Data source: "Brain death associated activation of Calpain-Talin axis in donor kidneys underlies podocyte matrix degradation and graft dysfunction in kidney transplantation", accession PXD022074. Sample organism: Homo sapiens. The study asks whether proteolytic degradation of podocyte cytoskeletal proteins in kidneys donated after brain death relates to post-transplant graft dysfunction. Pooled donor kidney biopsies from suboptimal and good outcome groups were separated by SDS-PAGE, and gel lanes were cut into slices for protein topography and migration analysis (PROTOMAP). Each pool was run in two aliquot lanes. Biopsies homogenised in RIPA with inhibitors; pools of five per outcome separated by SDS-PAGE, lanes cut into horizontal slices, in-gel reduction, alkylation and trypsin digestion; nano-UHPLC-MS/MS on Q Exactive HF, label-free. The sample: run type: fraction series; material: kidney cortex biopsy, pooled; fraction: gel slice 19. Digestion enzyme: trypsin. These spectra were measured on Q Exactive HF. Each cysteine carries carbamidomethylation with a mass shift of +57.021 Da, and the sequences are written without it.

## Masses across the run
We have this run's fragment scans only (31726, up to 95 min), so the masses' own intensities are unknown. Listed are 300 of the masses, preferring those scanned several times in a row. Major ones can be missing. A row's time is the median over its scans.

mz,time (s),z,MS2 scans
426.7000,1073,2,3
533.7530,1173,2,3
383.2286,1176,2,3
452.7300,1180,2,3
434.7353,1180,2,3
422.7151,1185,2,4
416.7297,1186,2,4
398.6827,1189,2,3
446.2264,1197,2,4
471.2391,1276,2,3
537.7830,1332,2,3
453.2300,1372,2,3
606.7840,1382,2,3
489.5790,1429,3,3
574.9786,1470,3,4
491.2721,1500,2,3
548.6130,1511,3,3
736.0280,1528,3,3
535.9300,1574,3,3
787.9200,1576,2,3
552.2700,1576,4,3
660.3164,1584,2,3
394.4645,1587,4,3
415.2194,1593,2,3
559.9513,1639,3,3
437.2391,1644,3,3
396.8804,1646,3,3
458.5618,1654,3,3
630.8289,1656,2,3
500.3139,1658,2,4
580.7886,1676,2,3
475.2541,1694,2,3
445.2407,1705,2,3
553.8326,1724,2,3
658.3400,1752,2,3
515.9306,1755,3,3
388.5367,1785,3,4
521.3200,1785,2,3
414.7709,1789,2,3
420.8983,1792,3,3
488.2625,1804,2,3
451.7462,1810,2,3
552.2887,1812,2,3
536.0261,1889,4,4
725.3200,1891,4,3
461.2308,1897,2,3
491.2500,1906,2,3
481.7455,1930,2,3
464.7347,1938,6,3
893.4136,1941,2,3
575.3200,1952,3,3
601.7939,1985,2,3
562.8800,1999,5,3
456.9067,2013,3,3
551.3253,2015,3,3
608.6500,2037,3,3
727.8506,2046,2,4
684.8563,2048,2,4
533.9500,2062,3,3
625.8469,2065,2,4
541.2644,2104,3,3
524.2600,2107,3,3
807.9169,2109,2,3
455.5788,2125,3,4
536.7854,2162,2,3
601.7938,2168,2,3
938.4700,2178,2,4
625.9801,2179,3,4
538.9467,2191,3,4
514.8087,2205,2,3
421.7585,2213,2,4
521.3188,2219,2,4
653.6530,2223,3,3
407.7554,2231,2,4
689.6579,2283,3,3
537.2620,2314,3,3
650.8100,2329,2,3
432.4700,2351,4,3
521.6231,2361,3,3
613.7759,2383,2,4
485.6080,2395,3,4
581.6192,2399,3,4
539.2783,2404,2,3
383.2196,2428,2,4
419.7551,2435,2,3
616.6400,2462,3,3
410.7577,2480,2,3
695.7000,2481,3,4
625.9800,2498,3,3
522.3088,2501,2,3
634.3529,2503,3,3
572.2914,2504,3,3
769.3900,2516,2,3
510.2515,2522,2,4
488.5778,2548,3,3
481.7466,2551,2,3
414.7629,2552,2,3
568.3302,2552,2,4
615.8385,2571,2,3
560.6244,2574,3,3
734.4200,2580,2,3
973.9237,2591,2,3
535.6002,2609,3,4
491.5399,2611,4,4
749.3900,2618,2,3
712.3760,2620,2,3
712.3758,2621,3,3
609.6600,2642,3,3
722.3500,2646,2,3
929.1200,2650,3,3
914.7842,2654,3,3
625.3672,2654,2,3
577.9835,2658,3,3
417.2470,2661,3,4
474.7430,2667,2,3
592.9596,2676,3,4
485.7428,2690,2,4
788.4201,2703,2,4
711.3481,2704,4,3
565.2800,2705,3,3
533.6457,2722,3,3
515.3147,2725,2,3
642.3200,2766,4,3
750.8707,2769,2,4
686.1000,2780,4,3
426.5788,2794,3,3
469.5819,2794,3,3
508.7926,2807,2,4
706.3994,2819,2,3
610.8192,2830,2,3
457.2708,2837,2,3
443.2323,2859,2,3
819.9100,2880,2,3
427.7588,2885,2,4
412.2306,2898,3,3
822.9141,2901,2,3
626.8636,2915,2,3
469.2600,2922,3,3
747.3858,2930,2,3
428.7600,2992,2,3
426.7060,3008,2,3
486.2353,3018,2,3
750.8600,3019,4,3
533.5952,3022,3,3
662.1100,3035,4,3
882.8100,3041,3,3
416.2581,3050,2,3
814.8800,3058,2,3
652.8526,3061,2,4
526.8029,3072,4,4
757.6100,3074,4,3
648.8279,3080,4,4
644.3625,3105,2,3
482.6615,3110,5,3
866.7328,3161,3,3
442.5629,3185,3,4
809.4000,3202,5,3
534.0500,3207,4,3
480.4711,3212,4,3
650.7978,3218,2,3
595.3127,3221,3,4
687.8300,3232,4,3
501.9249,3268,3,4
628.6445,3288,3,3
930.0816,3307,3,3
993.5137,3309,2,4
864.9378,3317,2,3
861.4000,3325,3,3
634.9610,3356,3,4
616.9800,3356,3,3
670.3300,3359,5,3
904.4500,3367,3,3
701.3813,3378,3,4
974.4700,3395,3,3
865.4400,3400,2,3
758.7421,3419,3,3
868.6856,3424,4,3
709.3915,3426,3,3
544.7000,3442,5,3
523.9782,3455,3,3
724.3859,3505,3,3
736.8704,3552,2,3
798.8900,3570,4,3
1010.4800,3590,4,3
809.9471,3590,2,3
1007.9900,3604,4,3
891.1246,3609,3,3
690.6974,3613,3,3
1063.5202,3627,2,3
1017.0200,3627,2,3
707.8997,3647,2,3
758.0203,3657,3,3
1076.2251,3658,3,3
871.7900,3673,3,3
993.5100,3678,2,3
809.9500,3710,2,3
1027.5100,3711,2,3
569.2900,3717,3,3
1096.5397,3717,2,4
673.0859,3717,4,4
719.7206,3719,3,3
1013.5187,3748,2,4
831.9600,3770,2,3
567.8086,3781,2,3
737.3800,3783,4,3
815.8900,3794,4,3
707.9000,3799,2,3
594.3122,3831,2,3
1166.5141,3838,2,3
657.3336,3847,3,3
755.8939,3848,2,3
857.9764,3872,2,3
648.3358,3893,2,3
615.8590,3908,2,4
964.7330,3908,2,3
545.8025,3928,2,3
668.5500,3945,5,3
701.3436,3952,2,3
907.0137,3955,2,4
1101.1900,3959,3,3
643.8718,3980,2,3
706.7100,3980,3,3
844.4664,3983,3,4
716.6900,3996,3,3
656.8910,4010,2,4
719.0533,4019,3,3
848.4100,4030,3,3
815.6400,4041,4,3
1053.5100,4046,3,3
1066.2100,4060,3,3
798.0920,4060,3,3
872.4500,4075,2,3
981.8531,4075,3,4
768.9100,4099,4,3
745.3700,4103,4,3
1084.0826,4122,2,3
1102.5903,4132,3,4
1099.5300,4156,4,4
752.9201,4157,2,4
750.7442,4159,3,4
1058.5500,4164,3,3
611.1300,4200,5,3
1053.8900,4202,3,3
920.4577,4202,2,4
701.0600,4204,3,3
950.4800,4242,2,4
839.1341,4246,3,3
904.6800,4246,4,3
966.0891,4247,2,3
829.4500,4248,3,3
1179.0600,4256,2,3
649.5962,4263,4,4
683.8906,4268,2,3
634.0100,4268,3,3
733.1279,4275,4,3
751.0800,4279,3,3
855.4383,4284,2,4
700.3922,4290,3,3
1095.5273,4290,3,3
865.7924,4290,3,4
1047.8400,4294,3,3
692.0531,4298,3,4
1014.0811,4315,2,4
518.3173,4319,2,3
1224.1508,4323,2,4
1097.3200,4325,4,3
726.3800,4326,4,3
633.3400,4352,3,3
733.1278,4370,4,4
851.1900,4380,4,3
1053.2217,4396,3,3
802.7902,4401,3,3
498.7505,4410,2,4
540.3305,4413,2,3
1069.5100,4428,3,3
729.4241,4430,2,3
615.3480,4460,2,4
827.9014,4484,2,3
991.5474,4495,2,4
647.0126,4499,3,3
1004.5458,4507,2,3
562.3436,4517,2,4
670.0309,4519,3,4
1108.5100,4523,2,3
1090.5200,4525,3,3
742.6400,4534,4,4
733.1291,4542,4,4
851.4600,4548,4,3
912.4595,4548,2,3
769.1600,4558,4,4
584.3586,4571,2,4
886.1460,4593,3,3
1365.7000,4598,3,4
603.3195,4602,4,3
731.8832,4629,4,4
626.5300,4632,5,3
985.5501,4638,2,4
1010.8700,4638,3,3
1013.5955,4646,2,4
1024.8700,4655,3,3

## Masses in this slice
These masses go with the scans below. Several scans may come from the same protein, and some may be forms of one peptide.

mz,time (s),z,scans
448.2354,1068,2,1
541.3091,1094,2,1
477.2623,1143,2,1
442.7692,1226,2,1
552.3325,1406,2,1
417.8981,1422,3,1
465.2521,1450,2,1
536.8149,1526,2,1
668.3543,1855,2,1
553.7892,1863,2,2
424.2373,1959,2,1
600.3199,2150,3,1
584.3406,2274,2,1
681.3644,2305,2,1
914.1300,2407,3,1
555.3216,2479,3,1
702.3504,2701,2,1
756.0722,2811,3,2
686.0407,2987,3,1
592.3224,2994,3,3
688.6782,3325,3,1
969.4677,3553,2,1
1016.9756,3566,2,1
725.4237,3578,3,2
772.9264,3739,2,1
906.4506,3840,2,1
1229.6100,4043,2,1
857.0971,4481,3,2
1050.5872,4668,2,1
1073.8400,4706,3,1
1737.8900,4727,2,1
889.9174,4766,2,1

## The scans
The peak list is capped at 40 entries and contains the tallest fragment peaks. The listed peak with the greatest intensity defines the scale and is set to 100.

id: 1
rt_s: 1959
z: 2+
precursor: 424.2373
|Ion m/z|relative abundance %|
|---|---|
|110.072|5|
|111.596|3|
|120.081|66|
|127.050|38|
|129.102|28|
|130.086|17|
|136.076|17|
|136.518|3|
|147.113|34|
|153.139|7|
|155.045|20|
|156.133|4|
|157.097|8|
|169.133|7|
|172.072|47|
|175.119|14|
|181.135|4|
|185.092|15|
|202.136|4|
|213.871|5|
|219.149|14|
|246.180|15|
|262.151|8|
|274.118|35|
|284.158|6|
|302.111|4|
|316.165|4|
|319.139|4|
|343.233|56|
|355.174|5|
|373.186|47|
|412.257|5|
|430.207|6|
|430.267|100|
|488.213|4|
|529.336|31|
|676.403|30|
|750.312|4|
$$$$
Call: GNFVSPVK [very high, 99%]
From: Pro-cathepsin H (CTSH, P09668)
Fragment assignments: 430.267 (y4), 120.081 (imm F), 343.233 (y3), 172.072 (b2), 147.113 (y1), 529.336 (y5), 676.403 (y6), 129.102 (y1-H2O), 155.045 (b2-NH3), 130.086 (y1-NH3), 246.180 (y2), 185.092 (int SP), 157.097 (int SP-CO), 284.158 (int VSP), 412.257 (y4-H2O), 319.139 (b3), 302.111 (b3-NH3), 488.213 (b5-NH3)

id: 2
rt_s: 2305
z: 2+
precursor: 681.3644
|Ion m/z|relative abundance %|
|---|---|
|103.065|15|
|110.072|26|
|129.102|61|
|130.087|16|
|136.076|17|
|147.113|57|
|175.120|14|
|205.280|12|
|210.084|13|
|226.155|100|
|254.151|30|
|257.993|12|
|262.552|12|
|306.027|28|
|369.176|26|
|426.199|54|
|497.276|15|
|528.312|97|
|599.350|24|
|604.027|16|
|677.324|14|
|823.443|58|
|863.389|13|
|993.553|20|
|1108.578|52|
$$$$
Call: [Delta:H(2)C(2)]-NLDGISHAPNAVK [high, 85%]; another sequence or form [very low, 15%]
From: Gamma-glutamyl hydrolase (GGH, Q92820)
Fragment assignments: 226.155 (a2), 528.312 (y5), 129.102 (y1-H2O), 823.443 (y8), 147.113 (y1), 426.199 (b4), 1108.578 (y11), 254.151 (b2), 369.176 (b3), 110.072 (imm H), 599.350 (y6), 993.553 (y10), 130.087 (y1-NH3), 497.276 (y10^2)

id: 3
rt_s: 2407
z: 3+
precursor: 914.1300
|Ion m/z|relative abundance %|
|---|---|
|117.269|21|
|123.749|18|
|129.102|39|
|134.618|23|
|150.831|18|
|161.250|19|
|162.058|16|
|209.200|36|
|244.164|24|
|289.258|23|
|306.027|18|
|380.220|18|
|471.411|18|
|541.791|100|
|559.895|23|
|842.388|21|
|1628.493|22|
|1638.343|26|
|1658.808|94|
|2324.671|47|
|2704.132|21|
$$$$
Call: unidentified

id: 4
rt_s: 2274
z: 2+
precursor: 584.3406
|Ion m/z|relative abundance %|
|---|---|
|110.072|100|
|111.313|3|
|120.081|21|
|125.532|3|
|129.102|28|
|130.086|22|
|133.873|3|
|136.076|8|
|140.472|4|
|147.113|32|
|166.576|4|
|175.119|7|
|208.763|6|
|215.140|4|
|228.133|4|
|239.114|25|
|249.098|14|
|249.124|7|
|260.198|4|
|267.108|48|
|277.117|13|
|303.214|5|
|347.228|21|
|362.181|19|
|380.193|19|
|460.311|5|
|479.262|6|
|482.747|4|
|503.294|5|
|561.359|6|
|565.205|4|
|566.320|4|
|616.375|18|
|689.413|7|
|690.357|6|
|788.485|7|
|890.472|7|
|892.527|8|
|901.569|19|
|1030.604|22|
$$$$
Call: HEIVQTLSLK [very high, 99%]
From: Methanethiol oxidase (SELENBP1, Q13228)
Fragment assignments: 110.072 (imm H), 267.108 (b2), 147.113 (y1), 129.102 (y1-H2O), 239.114 (a2), 130.086 (y1-NH3), 1030.604 (y9), 347.228 (y3), 380.193 (b3), 901.569 (y8), 362.181 (b3-H2O), 249.098 (b2-H2O), 788.485 (y7), 890.472 (b8-H2O), 689.413 (y6), 690.357 (b6-H2O), 479.262 (b4), 561.359 (y5), 460.311 (y4), 260.198 (y2), 215.140 (int TL), 228.133 (int VQ)

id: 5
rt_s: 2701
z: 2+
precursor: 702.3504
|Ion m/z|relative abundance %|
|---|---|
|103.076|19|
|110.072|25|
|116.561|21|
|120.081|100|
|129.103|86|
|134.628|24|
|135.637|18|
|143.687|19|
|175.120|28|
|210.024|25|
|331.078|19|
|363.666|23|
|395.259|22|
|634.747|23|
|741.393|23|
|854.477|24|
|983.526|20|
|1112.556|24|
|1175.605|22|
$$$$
Call: GSFEEIYKFQR [very high, 99%]
From: Ras-related protein R-Ras2 (RRAS2, P62070)
Fragment assignments: 120.081 (imm F), 175.120 (y1), 854.477 (y6), 1112.556 (y8), 741.393 (y5), 983.526 (y7)

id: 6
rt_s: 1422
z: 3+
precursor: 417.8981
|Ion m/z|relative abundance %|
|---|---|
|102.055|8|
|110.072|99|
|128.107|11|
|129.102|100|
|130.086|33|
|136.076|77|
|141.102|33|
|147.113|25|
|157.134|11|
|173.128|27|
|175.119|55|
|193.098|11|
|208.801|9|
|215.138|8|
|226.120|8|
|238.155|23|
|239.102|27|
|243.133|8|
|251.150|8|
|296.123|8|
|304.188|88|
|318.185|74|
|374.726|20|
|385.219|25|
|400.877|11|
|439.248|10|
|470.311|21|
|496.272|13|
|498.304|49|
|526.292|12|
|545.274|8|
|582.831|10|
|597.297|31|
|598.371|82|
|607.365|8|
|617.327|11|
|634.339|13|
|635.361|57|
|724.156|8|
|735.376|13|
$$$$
Call: VREIHLENNK [very high, 99%]
From: Asporin (ASPN, Q9BXN1)
Fragment assignments: 129.102 (y1-H2O), 110.072 (imm H), 318.185 (b5^2), 635.361 (b5), 498.304 (b4), 130.086 (y1-NH3), 385.219 (b3), 147.113 (y1), 470.311 (a4), 374.726 (b6^2), 496.272 (b8^2), 617.327 (y5), 439.248 (b7^2), 102.055 (imm E), 607.365 (a5)

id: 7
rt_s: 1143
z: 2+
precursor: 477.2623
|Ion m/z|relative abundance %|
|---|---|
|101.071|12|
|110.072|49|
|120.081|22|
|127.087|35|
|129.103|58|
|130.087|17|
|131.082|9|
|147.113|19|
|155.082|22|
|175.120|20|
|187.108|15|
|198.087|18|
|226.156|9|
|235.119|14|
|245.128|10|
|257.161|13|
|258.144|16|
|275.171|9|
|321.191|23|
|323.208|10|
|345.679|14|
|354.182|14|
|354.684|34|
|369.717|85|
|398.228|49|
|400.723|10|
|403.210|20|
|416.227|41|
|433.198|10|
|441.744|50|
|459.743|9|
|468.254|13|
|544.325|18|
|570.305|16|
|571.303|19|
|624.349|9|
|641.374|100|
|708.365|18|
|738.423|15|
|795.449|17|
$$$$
Call: ASGPPKGPSR [very high, 99%]
From: Cysteine-rich protein 2 (CRIP2, P52943)
Fragment assignments: 641.374 (y6), 369.717 (y7^2), 441.744 (y9^2), 398.228 (y8^2), 416.227 (y4), 127.087 (int GP-CO), 321.191 (y6^2), 155.082 (int GP), 175.120 (y1), 198.087 (b3-H2O), 544.325 (y5), 795.449 (y8), 738.423 (y7), 468.254 (precursor-H2O^2), 323.208 (int PPK), 245.128 (y2-NH3), 131.082 (a2), 226.156 (int PK), 624.349 (y6-NH3)

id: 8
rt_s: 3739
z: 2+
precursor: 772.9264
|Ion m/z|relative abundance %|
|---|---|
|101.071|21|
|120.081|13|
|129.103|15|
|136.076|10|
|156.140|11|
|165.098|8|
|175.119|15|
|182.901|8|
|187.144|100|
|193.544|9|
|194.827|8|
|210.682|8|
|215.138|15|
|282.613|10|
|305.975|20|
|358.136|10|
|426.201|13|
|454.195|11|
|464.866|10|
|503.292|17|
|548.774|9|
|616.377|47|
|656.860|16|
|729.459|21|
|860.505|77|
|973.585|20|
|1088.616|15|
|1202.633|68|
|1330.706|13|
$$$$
Call: TIQNDIMLLQLSR [very high, 99%]
From: Cathepsin G (CTSG, P08311)
Fragment assignments: 187.144 (a2), 860.505 (y7), 1202.633 (y10), 616.377 (y5), 729.459 (y6), 101.071 (imm Q), 973.585 (y8), 503.292 (y4), 656.860 (y11-H2O^2), 215.138 (b2), 175.119 (y1), 1088.616 (y9), 1330.706 (y11), 358.136 (int QND)

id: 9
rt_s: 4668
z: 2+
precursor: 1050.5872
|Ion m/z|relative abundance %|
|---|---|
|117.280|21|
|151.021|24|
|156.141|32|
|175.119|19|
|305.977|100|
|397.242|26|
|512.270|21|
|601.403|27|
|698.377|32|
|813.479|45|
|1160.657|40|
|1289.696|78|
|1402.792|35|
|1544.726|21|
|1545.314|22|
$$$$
Call: [Delta:H(2)C(2)]-EKLDSVIEFSIPDSLLIR [low, 40%]; another sequence or form [low, 60%]
From: Adenylate kinase 2, mitochondrial (AK2, P54819), if the peptide is right
Fragment assignments: 1289.696 (y11), 813.479 (y7), 1160.657 (y10), 1402.792 (y12), 698.377 (b6), 601.403 (y5), 397.242 (b3), 512.270 (b4), 175.119 (y1)

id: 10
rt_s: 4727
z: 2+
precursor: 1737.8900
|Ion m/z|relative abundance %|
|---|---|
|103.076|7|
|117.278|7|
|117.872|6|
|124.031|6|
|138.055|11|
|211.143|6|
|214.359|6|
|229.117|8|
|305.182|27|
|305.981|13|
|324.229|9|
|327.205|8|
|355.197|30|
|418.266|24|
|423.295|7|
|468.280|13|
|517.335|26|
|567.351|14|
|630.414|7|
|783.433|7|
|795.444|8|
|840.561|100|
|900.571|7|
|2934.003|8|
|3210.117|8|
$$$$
Call: DLVPTGVLVTN[Deamidated]GDYDQEQFADNQIPLLVIGTK isolated at M+1 [low, 40%]; DLVPTGVLVTNGDYDQEQFADN[Deamidated]QIPLLVIGTK isolated at M+1 [very low, 10%]; DLVPTGVLVTNGDYDQEQFADNQIPLLVIGTK isolated at M+2 [very low, 5%]; another sequence or form [low, 45%]
Either deamidation, or the instrument picked a heavier isotope.
From: Rab-like protein 3 (RABL3, Q5HYI8), if the peptide is right
Fragment assignments for the first candidate: 840.561 (y8), 355.197 (int VPTG), 305.182 (y3), 517.335 (y5), 418.266 (y4), 567.351 (int PTGVLV), 468.280 (int PTGVL), 324.229 (int IPL), 229.117 (b2), 630.414 (y6), 423.295 (int PLLV), 211.143 (int IP)

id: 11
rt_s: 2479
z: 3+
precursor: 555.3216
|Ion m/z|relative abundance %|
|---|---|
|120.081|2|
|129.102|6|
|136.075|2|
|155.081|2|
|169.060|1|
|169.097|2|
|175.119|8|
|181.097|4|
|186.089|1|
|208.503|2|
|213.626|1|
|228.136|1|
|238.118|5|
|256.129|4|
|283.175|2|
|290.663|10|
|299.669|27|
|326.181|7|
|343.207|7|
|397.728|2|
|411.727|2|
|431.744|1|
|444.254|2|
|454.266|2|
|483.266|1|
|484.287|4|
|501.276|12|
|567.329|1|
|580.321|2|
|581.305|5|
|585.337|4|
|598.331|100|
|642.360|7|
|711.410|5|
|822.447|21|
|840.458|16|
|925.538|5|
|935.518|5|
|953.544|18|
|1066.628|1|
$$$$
Call: KGQGLTGPTLLPGTPAR [very high, 99%]
From: Peroxisomal bifunctional enzyme (EHHADH, Q08426)
Fragment assignments: 598.331 (y6), 299.669 (y6^2), 822.447 (b9-H2O), 953.544 (b10), 840.458 (b9), 501.276 (y5), 290.663 (y6-H2O^2), 175.119 (y1), 326.181 (y3-NH3), 642.360 (b7), 343.207 (y3), 711.410 (y7), 935.518 (b10-H2O), 925.538 (y9), 238.118 (int TGP-H2O), 581.305 (y6-NH3), 585.337 (b6), 484.287 (b5), 256.129 (int TGP), 155.081 (int GP), 444.254 (y4), 411.727 (b9-H2O^2), 454.266 (y9-H2O^2), 580.321 (y6-H2O), 169.097 (b2-NH3), 1066.628 (b11), 567.329 (b6-H2O), 483.266 (y5-H2O), 213.626 (y4-H2O^2), 186.089 (int GQ)

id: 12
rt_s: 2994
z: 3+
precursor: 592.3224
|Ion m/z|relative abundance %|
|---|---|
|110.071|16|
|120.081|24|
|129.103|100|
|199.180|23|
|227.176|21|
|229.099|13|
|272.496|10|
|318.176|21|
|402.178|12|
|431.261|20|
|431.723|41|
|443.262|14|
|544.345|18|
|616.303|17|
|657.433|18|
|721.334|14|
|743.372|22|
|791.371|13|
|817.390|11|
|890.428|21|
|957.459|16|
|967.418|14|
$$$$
Call: VKDRDEFPMILIGNK [high, 90%]
From: Ras-related protein R-Ras2 (RRAS2, P62070)
Fragment assignments: 129.103 (y1-H2O), 120.081 (imm F), 743.372 (b6), 890.428 (b7), 318.176 (y3), 431.261 (y4), 657.433 (y6), 544.345 (y5), 616.303 (b10^2), 443.262 (y8^2)

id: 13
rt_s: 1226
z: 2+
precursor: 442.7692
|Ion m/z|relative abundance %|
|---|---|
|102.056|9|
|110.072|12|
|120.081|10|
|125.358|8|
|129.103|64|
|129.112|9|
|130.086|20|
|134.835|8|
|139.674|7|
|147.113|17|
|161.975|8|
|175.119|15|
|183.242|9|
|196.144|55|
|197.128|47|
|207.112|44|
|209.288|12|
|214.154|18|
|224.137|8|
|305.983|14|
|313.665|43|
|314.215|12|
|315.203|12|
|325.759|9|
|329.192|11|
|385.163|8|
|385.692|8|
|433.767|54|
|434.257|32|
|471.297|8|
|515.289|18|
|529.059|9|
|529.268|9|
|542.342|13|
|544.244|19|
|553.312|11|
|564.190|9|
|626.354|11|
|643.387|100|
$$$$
Call: QLTARPAK [high, 95%]
From: Biogenesis of lysosome-related organelles complex 1 subunit 6 (BLOC1S6, Q9UL45)
Fragment assignments: 643.387 (y6), 129.103 (y1-H2O), 433.767 (precursor-H2O^2), 434.257 (precursor-NH3^2), 130.086 (y1-NH3), 214.154 (a2), 147.113 (y1), 542.342 (y5), 315.203 (y3), 626.354 (y6-NH3), 329.192 (int TAR), 553.312 (b5-NH3), 471.297 (y4), 224.137 (b2-H2O)

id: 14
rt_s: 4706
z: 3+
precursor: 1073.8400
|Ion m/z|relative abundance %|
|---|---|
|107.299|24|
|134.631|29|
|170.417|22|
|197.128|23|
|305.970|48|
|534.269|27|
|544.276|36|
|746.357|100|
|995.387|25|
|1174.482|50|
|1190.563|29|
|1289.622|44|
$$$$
Call: HSGGFIFPPSYVPVVMSELTDQM[Oxidation]TFMER isolated at M+1 [very low, 35%]; HSGGFIFPPSYVPVVMSELTDQMTFM[Oxidation]ER isolated at M+1 [very low, 25%]; another sequence or form [low, 40%]
The doubt is over which residue is modified.
From: UDP-glucuronosyltransferase 2B7 (UGT2B7, P16662), if the peptide is right
Fragment assignments for the first candidate: 746.357 (b7), 1174.482 (y9), 1289.622 (b12), 544.276 (int PPSYV), 1190.563 (b11), 197.128 (int VP)

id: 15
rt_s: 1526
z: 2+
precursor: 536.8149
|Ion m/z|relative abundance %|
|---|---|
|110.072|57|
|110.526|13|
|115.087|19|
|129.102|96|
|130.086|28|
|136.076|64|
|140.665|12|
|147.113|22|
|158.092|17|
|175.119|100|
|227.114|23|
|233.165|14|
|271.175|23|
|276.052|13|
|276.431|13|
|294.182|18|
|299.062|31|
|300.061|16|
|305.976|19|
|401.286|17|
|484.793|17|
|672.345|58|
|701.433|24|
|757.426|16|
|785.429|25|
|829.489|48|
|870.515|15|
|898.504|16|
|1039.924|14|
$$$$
Call: SRQGSGVILR [very high, 99%]
From: Adapter molecule crk (CRK, P46108)
Fragment assignments: 175.119 (y1), 672.345 (b7), 829.489 (y8), 785.429 (b8), 701.433 (y7), 271.175 (y2-NH3), 227.114 (b2-NH3), 158.092 (y1-NH3), 484.793 (y9-NH3^2), 401.286 (y3), 898.504 (b9), 870.515 (a9)

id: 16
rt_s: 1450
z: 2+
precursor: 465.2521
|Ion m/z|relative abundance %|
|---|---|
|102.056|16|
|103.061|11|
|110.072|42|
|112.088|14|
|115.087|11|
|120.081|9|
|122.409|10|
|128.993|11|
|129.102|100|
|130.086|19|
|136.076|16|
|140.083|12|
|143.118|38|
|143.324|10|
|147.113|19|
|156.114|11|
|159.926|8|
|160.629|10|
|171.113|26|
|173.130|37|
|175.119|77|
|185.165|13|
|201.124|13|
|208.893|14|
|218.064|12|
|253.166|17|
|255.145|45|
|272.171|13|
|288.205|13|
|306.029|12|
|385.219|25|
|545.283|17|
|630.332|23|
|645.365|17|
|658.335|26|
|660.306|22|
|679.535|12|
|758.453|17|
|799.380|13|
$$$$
Call: LRDCLPR [moderate, 70%]; another sequence or form [very low, 30%]
From: Epoxide hydrolase 4 (EPHX4, Q8IUS5), if the peptide is right
Fragment assignments: 175.119 (y1), 255.145 (y2-NH3), 658.335 (b5), 385.219 (b3), 660.306 (y5), 545.283 (y4), 253.166 (b2-NH3), 112.088 (imm R-NH3), 272.171 (y2), 799.380 (y6-NH3)

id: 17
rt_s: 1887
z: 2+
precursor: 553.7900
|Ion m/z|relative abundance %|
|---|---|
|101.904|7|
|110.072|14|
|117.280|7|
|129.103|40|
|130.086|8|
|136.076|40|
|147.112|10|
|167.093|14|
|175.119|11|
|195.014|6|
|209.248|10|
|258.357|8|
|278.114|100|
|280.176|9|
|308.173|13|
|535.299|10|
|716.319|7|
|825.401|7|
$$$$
Call: unknown

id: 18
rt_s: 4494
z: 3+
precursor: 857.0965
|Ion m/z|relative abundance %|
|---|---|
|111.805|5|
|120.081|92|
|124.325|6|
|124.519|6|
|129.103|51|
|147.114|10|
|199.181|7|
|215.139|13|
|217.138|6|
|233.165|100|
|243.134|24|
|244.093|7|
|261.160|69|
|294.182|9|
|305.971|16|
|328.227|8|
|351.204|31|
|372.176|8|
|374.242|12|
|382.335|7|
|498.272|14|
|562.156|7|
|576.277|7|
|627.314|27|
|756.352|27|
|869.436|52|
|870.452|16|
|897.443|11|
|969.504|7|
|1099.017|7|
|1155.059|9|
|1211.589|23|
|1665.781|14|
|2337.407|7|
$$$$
Call: FLLEEGSKPEEVDQVLEEFGFK [very high, 99%]
From: Peroxisomal bifunctional enzyme (EHHADH, Q08426)
Fragment assignments: 233.165 (a2), 120.081 (imm F), 261.160 (b2), 869.436 (y7), 129.103 (y1-H2O), 351.204 (y3), 756.352 (y6), 627.314 (y5), 243.134 (int LE), 1211.589 (y10), 1665.781 (y14), 498.272 (y4), 215.139 (int LE-CO), 374.242 (b3), 897.443 (y15^2), 147.114 (y1), 294.182 (y2), 1155.059 (y20^2), 372.176 (int LEE), 244.093 (int DQ)

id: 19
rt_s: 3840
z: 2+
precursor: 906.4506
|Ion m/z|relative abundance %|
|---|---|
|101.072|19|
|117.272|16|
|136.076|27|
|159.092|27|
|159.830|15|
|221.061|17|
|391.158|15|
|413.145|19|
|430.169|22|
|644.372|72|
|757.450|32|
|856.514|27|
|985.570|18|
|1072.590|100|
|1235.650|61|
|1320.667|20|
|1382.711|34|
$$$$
Call: WDQFYSEVLGRPTTL [very high, 99%]
From: UDP-glucuronosyltransferase 2B7 (UGT2B7, P16662) (or a close relative)
Fragment assignments: 1072.590 (y10), 644.372 (y6), 1235.650 (y11), 1382.711 (y12), 757.450 (y7), 136.076 (imm Y), 159.092 (imm W), 856.514 (y8), 430.169 (b3), 413.145 (b3-NH3), 985.570 (y9), 391.158 (int DQF)

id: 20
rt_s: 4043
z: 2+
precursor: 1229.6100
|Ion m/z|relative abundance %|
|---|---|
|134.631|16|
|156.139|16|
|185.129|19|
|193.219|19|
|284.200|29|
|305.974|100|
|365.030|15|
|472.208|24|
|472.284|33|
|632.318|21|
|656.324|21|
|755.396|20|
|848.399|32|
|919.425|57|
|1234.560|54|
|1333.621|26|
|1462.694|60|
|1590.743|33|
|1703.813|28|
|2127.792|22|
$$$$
Call: AIVAGDEVIQEVDTVASECPSLR [very high, 99%]
From: Acyl-coenzyme A synthetase ACSM2B, mitochondrial (ACSM2B, Q68CK6) (or a close relative)
Fragment assignments: 1462.694 (y13), 919.425 (y8), 1234.560 (y11), 472.284 (y4), 1590.743 (y14), 848.399 (y7), 284.200 (b3), 1703.813 (y15), 1333.621 (y12), 656.324 (b7), 632.318 (y5), 755.396 (b8), 185.129 (b2)

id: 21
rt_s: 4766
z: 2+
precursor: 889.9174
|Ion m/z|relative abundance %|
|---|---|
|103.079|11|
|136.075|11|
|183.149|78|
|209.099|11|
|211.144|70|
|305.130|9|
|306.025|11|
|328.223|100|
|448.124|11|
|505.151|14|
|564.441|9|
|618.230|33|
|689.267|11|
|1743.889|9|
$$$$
Call: [Delta:H(2)C(2)]-NM[Oxidation]CGLAACASYPIPLV [low, 40%]; another sequence or form [low, 60%]
From: Pro-cathepsin H (CTSH, P09668), if the peptide is right
Fragment assignments: 328.223 (y3), 618.230 (b5), 505.151 (b4), 689.267 (b6), 136.075 (imm Y), 448.124 (b3)

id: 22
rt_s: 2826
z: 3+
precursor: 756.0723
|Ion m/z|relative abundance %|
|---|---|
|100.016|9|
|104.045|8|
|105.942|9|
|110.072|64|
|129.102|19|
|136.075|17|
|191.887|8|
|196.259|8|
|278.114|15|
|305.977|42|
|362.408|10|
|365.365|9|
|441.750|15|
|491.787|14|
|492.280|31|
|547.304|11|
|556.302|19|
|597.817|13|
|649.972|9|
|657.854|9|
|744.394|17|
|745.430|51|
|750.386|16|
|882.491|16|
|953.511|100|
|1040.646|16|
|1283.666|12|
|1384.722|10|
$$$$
Call: IRLQAYHTQTTPLIEYYR [high, 90%]
From: Adenylate kinase 2, mitochondrial (AK2, P54819)
Fragment assignments: 953.511 (y7), 110.072 (imm H), 745.430 (b6), 492.280 (b8^2), 556.302 (b9^2), 136.075 (imm Y), 750.386 (precursor-NH3^3), 882.491 (b7), 441.750 (b7^2), 597.817 (b10-H2O^2), 1283.666 (y10), 547.304 (b9-H2O^2), 1384.722 (y11)

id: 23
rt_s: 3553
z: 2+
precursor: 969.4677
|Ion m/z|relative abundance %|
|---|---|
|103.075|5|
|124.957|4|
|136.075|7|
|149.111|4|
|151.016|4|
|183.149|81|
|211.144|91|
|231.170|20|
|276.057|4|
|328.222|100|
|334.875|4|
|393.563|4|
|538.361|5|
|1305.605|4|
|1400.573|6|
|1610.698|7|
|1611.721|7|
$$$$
Call: GKNM[Oxidation]CGLAACASYPIPLV [low, 60%]; another sequence or form [low, 40%]
From: Pro-cathepsin H (CTSH, P09668), if the peptide is right
Fragment assignments: 328.222 (y3), 211.144 (int PI), 183.149 (int PI-CO), 231.170 (y2), 1610.698 (b15), 136.075 (imm Y), 1400.573 (b13), 538.361 (y5)

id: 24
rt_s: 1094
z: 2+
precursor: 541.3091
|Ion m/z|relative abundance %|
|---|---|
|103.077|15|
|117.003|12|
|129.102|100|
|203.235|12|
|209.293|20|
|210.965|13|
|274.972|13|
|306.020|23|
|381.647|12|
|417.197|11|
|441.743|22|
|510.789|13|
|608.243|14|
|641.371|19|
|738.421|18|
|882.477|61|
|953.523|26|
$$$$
Relative to scan 7, the neutral mass is about 128.09 Da heavier. Shared peaks include scan 7's y6, y7 and y9^2.
Call: KASGPPKGPSR [high, 90%]
From: Cysteine-rich protein 2 (CRIP2, P52943)
Fragment assignments: 882.477 (y9), 953.523 (y10), 441.743 (y9^2), 641.371 (y6), 738.421 (y7)

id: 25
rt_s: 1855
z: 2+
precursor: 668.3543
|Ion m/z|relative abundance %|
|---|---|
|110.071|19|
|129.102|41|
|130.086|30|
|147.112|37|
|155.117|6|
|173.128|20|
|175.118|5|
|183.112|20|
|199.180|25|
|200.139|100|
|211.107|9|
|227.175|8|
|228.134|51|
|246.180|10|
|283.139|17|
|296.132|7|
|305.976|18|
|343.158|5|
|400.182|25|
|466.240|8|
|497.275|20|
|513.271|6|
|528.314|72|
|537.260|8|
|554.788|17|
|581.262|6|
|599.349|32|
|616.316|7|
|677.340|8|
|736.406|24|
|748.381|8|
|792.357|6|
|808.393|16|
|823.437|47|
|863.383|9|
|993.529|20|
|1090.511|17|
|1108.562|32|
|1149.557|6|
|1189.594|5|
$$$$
Compared with scan 2, the neutral mass is about 26.02 Da lighter. Recurring here: that scan's y1, y5, y6, y8, y10^2 and y11. Moved by the same mass: scan 2's b2 to 228.134, b3 to 343.158, b4 to 400.182.
Call: NLDGISHAPNAVK [very high, 99%]
From: Gamma-glutamyl hydrolase (GGH, Q92820)
Fragment assignments: 200.139 (a2), 528.314 (y5), 228.134 (b2), 823.437 (y8), 129.102 (y1-H2O), 147.112 (y1), 599.349 (y6), 1108.562 (y11), 130.086 (y1-NH3), 400.182 (b4), 736.406 (y7), 993.529 (y10), 497.275 (y10^2), 110.071 (imm H), 554.788 (y11^2), 1090.511 (b11), 283.139 (int APN), 808.393 (b8), 246.180 (y2), 211.107 (b2-NH3), 537.260 (b11-NH3^2), 296.132 (int SHA), 513.271 (b5), 1189.594 (b12), 343.158 (b3)

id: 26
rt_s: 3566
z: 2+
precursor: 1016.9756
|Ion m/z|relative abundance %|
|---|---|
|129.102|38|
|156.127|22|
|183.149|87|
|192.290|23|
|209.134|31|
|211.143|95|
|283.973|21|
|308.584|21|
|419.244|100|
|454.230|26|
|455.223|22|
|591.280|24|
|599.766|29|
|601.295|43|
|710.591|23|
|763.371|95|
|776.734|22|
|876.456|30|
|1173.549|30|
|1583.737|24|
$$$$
Call: [Delta:H(2)C(2)]-LAENFCVCHLATGDMLR [low, 40%]; another sequence or form [low, 60%]
From: Adenylate kinase 2, mitochondrial (AK2, P54819), if the peptide is right
Fragment assignments: 419.244 (y3), 763.371 (y7), 211.143 (b2), 183.149 (a2), 601.295 (b5), 1173.549 (y10), 876.456 (y8), 454.230 (b4)

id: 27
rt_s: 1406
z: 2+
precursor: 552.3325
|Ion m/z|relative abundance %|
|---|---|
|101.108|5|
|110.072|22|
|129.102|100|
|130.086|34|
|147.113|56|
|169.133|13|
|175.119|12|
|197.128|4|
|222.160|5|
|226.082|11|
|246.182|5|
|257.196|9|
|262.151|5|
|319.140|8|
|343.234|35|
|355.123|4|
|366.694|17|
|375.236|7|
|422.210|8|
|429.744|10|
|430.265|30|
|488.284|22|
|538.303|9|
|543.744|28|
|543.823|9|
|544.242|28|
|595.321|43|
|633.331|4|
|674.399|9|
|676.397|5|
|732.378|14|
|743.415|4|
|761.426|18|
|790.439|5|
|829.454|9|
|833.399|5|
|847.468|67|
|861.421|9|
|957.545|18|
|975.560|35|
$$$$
Against scan 1, this peptide measures about 256.19 Da heavier. Recurring here: scan 1's y1, y2, y3, y4 and y6.
Call: KKGNFVSPVK [very high, 99%]
From: Pro-cathepsin H (CTSH, P09668)
Fragment assignments: 129.102 (y1-H2O), 847.468 (y8), 147.113 (y1), 975.560 (y9), 343.234 (y3), 130.086 (y1-NH3), 430.265 (y4), 488.284 (y9^2), 957.545 (b9), 761.426 (b7), 169.133 (int PV-CO), 429.744 (b8^2), 674.399 (b6), 829.454 (y8-H2O), 543.823 (precursor-NH3^2), 257.196 (b2), 319.140 (int GNF), 246.182 (y2), 790.439 (y7), 101.108 (a1), 676.397 (y6), 197.128 (int PV), 743.415 (b7-H2O)
Likely interfering peptide: QDEHGYISR/2 at m/z 552.76, with 175.119 (y1), 262.151 (y2), 375.236 (y3), 595.321 (y5), 732.378 (y6), 861.421 (y7)

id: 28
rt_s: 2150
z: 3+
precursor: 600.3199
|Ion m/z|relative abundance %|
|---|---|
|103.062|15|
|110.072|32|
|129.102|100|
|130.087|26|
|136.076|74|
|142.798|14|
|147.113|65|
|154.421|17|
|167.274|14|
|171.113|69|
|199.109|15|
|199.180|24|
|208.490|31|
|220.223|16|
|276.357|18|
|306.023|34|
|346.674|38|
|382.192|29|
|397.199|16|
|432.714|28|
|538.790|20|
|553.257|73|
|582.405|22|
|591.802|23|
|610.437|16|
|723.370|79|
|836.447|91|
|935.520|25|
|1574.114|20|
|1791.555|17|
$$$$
Call: TPDKVN[Deamidated]HAVLAVGYGEK [high, 85%]; another sequence or form [very low, 15%]
From: Pro-cathepsin H (CTSH, P09668)
Fragment assignments: 129.102 (y1-H2O), 836.447 (y8), 723.370 (y7), 136.076 (imm Y), 553.257 (y5), 171.113 (a2), 147.113 (y1), 110.072 (imm H), 432.714 (b8^2), 130.087 (y1-NH3), 935.520 (y9), 538.790 (b10^2), 397.199 (b7^2), 199.109 (b2)

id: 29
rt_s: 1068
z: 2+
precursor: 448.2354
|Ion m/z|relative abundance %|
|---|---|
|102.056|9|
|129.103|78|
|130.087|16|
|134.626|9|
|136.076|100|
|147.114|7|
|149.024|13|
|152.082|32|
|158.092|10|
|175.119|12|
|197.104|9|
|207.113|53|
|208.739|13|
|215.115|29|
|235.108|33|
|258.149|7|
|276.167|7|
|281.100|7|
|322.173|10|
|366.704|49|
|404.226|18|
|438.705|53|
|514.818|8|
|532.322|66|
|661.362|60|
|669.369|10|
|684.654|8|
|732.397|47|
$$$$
Call: YAEKQTR [very high, 99%]
From: Calponin-3 (CNN3, Q15417)
Fragment assignments: 136.076 (imm Y), 532.322 (y4), 661.362 (y5), 207.113 (a2), 366.704 (y6^2), 732.397 (y6), 235.108 (b2), 404.226 (y3), 175.119 (y1), 158.092 (y1-NH3), 102.056 (imm E), 276.167 (y2), 258.149 (y4-NH3^2)

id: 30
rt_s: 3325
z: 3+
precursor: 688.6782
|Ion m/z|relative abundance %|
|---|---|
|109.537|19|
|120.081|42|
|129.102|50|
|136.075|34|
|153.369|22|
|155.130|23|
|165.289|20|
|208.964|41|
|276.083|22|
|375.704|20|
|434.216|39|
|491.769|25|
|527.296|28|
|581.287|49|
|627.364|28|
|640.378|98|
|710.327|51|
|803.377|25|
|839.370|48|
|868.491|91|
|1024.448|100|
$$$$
Call: AARLDILDTAGQEEFGAMR [high, 90%]
From: Ras-related protein R-Ras2 (RRAS2, P62070)
Fragment assignments: 1024.448 (y9), 640.378 (b6), 868.491 (b8), 710.327 (y6), 581.287 (y5), 839.370 (y7), 120.081 (imm F), 434.216 (y4), 527.296 (b5)

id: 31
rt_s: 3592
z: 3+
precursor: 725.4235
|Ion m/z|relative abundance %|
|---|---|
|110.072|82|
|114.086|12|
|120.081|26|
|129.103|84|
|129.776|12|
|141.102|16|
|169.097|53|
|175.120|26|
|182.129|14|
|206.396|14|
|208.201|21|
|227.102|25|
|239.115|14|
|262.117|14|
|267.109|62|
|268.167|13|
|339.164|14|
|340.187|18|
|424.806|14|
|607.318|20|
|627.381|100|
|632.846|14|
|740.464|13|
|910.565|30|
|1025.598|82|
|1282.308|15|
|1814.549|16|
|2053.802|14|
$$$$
Call: HEIVQTLSLKDGLIPLEIR [high, 90%]
From: Methanethiol oxidase (SELENBP1, Q13228)
Fragment assignments: 627.381 (y5), 110.072 (imm H), 1025.598 (y9), 267.109 (b2), 910.565 (y8), 175.120 (y1), 607.318 (b5), 340.187 (int PLE), 632.846 (b11^2), 239.115 (a2), 740.464 (y6)

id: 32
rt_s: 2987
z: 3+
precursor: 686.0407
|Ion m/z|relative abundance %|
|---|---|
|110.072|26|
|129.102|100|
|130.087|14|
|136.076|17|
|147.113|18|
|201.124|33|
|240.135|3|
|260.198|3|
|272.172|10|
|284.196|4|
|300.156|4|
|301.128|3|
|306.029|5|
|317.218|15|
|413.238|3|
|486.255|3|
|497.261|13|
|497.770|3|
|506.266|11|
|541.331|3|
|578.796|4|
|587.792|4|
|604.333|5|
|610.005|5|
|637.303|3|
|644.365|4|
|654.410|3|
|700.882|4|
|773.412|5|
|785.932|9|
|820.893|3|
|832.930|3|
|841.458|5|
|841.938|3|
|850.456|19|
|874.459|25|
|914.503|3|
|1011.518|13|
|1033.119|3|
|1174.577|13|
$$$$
Call: DLKEGLLLYHTENNVGLK [very high, 99%]
From: Tetraspanin-9 (TSPAN9, O75954)
Fragment assignments: 129.102 (y1-H2O), 201.124 (a2), 110.072 (imm H), 874.459 (y8), 850.456 (y15^2), 147.113 (y1), 136.076 (imm Y), 317.218 (y3), 130.087 (y1-NH3), 1011.518 (y9), 497.261 (y9-H2O^2), 1174.577 (y10), 506.266 (y9^2), 785.932 (y14^2), 841.458 (y15-H2O^2), 773.412 (y7), 610.005 (y16^3), 300.156 (int EGL), 578.796 (y10-H2O^2), 587.792 (y10^2), 644.365 (y6), 700.882 (y12^2), 284.196 (int GLL), 301.128 (int YH), 841.938 (y15-NH3^2), 413.238 (int EGLL), 486.255 (b4), 260.198 (y2), 914.503 (y16^2)

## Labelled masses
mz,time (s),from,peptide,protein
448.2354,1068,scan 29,YAEKQTR,CNN3
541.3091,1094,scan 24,KASGPPKGPSR,CRIP2
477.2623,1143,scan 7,ASGPPKGPSR,CRIP2
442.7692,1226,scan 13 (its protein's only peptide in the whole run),QLTARPAK,BLOC1S6 (rests on one peptide)
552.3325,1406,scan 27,KKGNFVSPVK,CTSH
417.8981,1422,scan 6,VREIHLENNK,ASPN
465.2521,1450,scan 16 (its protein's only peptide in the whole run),LRDCLPR (uncertain),"EPHX4, if the peptide is right (rests on one peptide)"
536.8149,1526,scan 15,SRQGSGVILR,CRK
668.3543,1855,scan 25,NLDGISHAPNAVK,GGH
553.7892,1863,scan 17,unlabelled,-
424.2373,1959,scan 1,GNFVSPVK,CTSH
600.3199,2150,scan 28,TPDKVN[Deamidated]HAVLAVGYGEK,CTSH
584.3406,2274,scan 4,HEIVQTLSLK,SELENBP1
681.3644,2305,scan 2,[Delta:H(2)C(2)]-NLDGISHAPNAVK,GGH
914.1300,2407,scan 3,unlabelled,-
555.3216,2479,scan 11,KGQGLTGPTLLPGTPAR,EHHADH
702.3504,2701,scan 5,GSFEEIYKFQR,RRAS2
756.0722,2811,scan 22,IRLQAYHTQTTPLIEYYR,AK2
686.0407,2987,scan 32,DLKEGLLLYHTENNVGLK,TSPAN9
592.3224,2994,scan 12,VKDRDEFPMILIGNK,RRAS2
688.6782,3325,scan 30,AARLDILDTAGQEEFGAMR,RRAS2
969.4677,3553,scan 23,GKNM[Oxidation]CGLAACASYPIPLV (uncertain),"CTSH, if the peptide is right"
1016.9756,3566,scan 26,[Delta:H(2)C(2)]-LAENFCVCHLATGDMLR (only a guess),"AK2, if the peptide is right"
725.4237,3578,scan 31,HEIVQTLSLKDGLIPLEIR,SELENBP1
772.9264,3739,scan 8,TIQNDIMLLQLSR,CTSG
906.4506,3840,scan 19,WDQFYSEVLGRPTTL,UGT2B7 (or a close relative)
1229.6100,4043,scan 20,AIVAGDEVIQEVDTVASECPSLR,ACSM2B (or a close relative)
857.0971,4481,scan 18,FLLEEGSKPEEVDQVLEEFGFK,EHHADH
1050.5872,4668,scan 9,[Delta:H(2)C(2)]-EKLDSVIEFSIPDSLLIR (only a guess),"AK2, if the peptide is right"
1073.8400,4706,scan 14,HSGGFIFPPSYVPVVMSELTDQM[Oxidation]TFMER isolated at M+1 (only a guess),"UGT2B7, if the peptide is right"
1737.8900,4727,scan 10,DLVPTGVLVTN[Deamidated]GDYDQEQFADNQIPLLVIGTK isolated at M+1 (only a guess),"RABL3, if the peptide is right"
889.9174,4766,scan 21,[Delta:H(2)C(2)]-NM[Oxidation]CGLAACASYPIPLV (only a guess),"CTSH, if the peptide is right"

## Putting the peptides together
- Scans 1, 27 and 28: 3 peptides of Pro-cathepsin H (CTSH, P09668). These scans cover residues 124-133 and 275-291 of its 335 residues. Scans 21 and 23 may belong here too.
- Scans 4 and 31: 2 peptides of Methanethiol oxidase (SELENBP1, Q13228). These scans cover residues 236-254 of its 472 residues.
- Scans 5, 12 and 30: 3 peptides of Ras-related protein R-Ras2 (RRAS2, P62070). These scans cover residues 61-79, 99-109 and 114-128 of its 204 residues.
- Scans 7 and 24: 2 peptides of Cysteine-rich protein 2 (CRIP2, P52943). These scans cover residues 102-112 of its 208 residues.
- Scans 11 and 18: 2 peptides of Peroxisomal bifunctional enzyme (EHHADH, Q08426). These scans cover residues 494-515 and 535-551 of its 723 residues.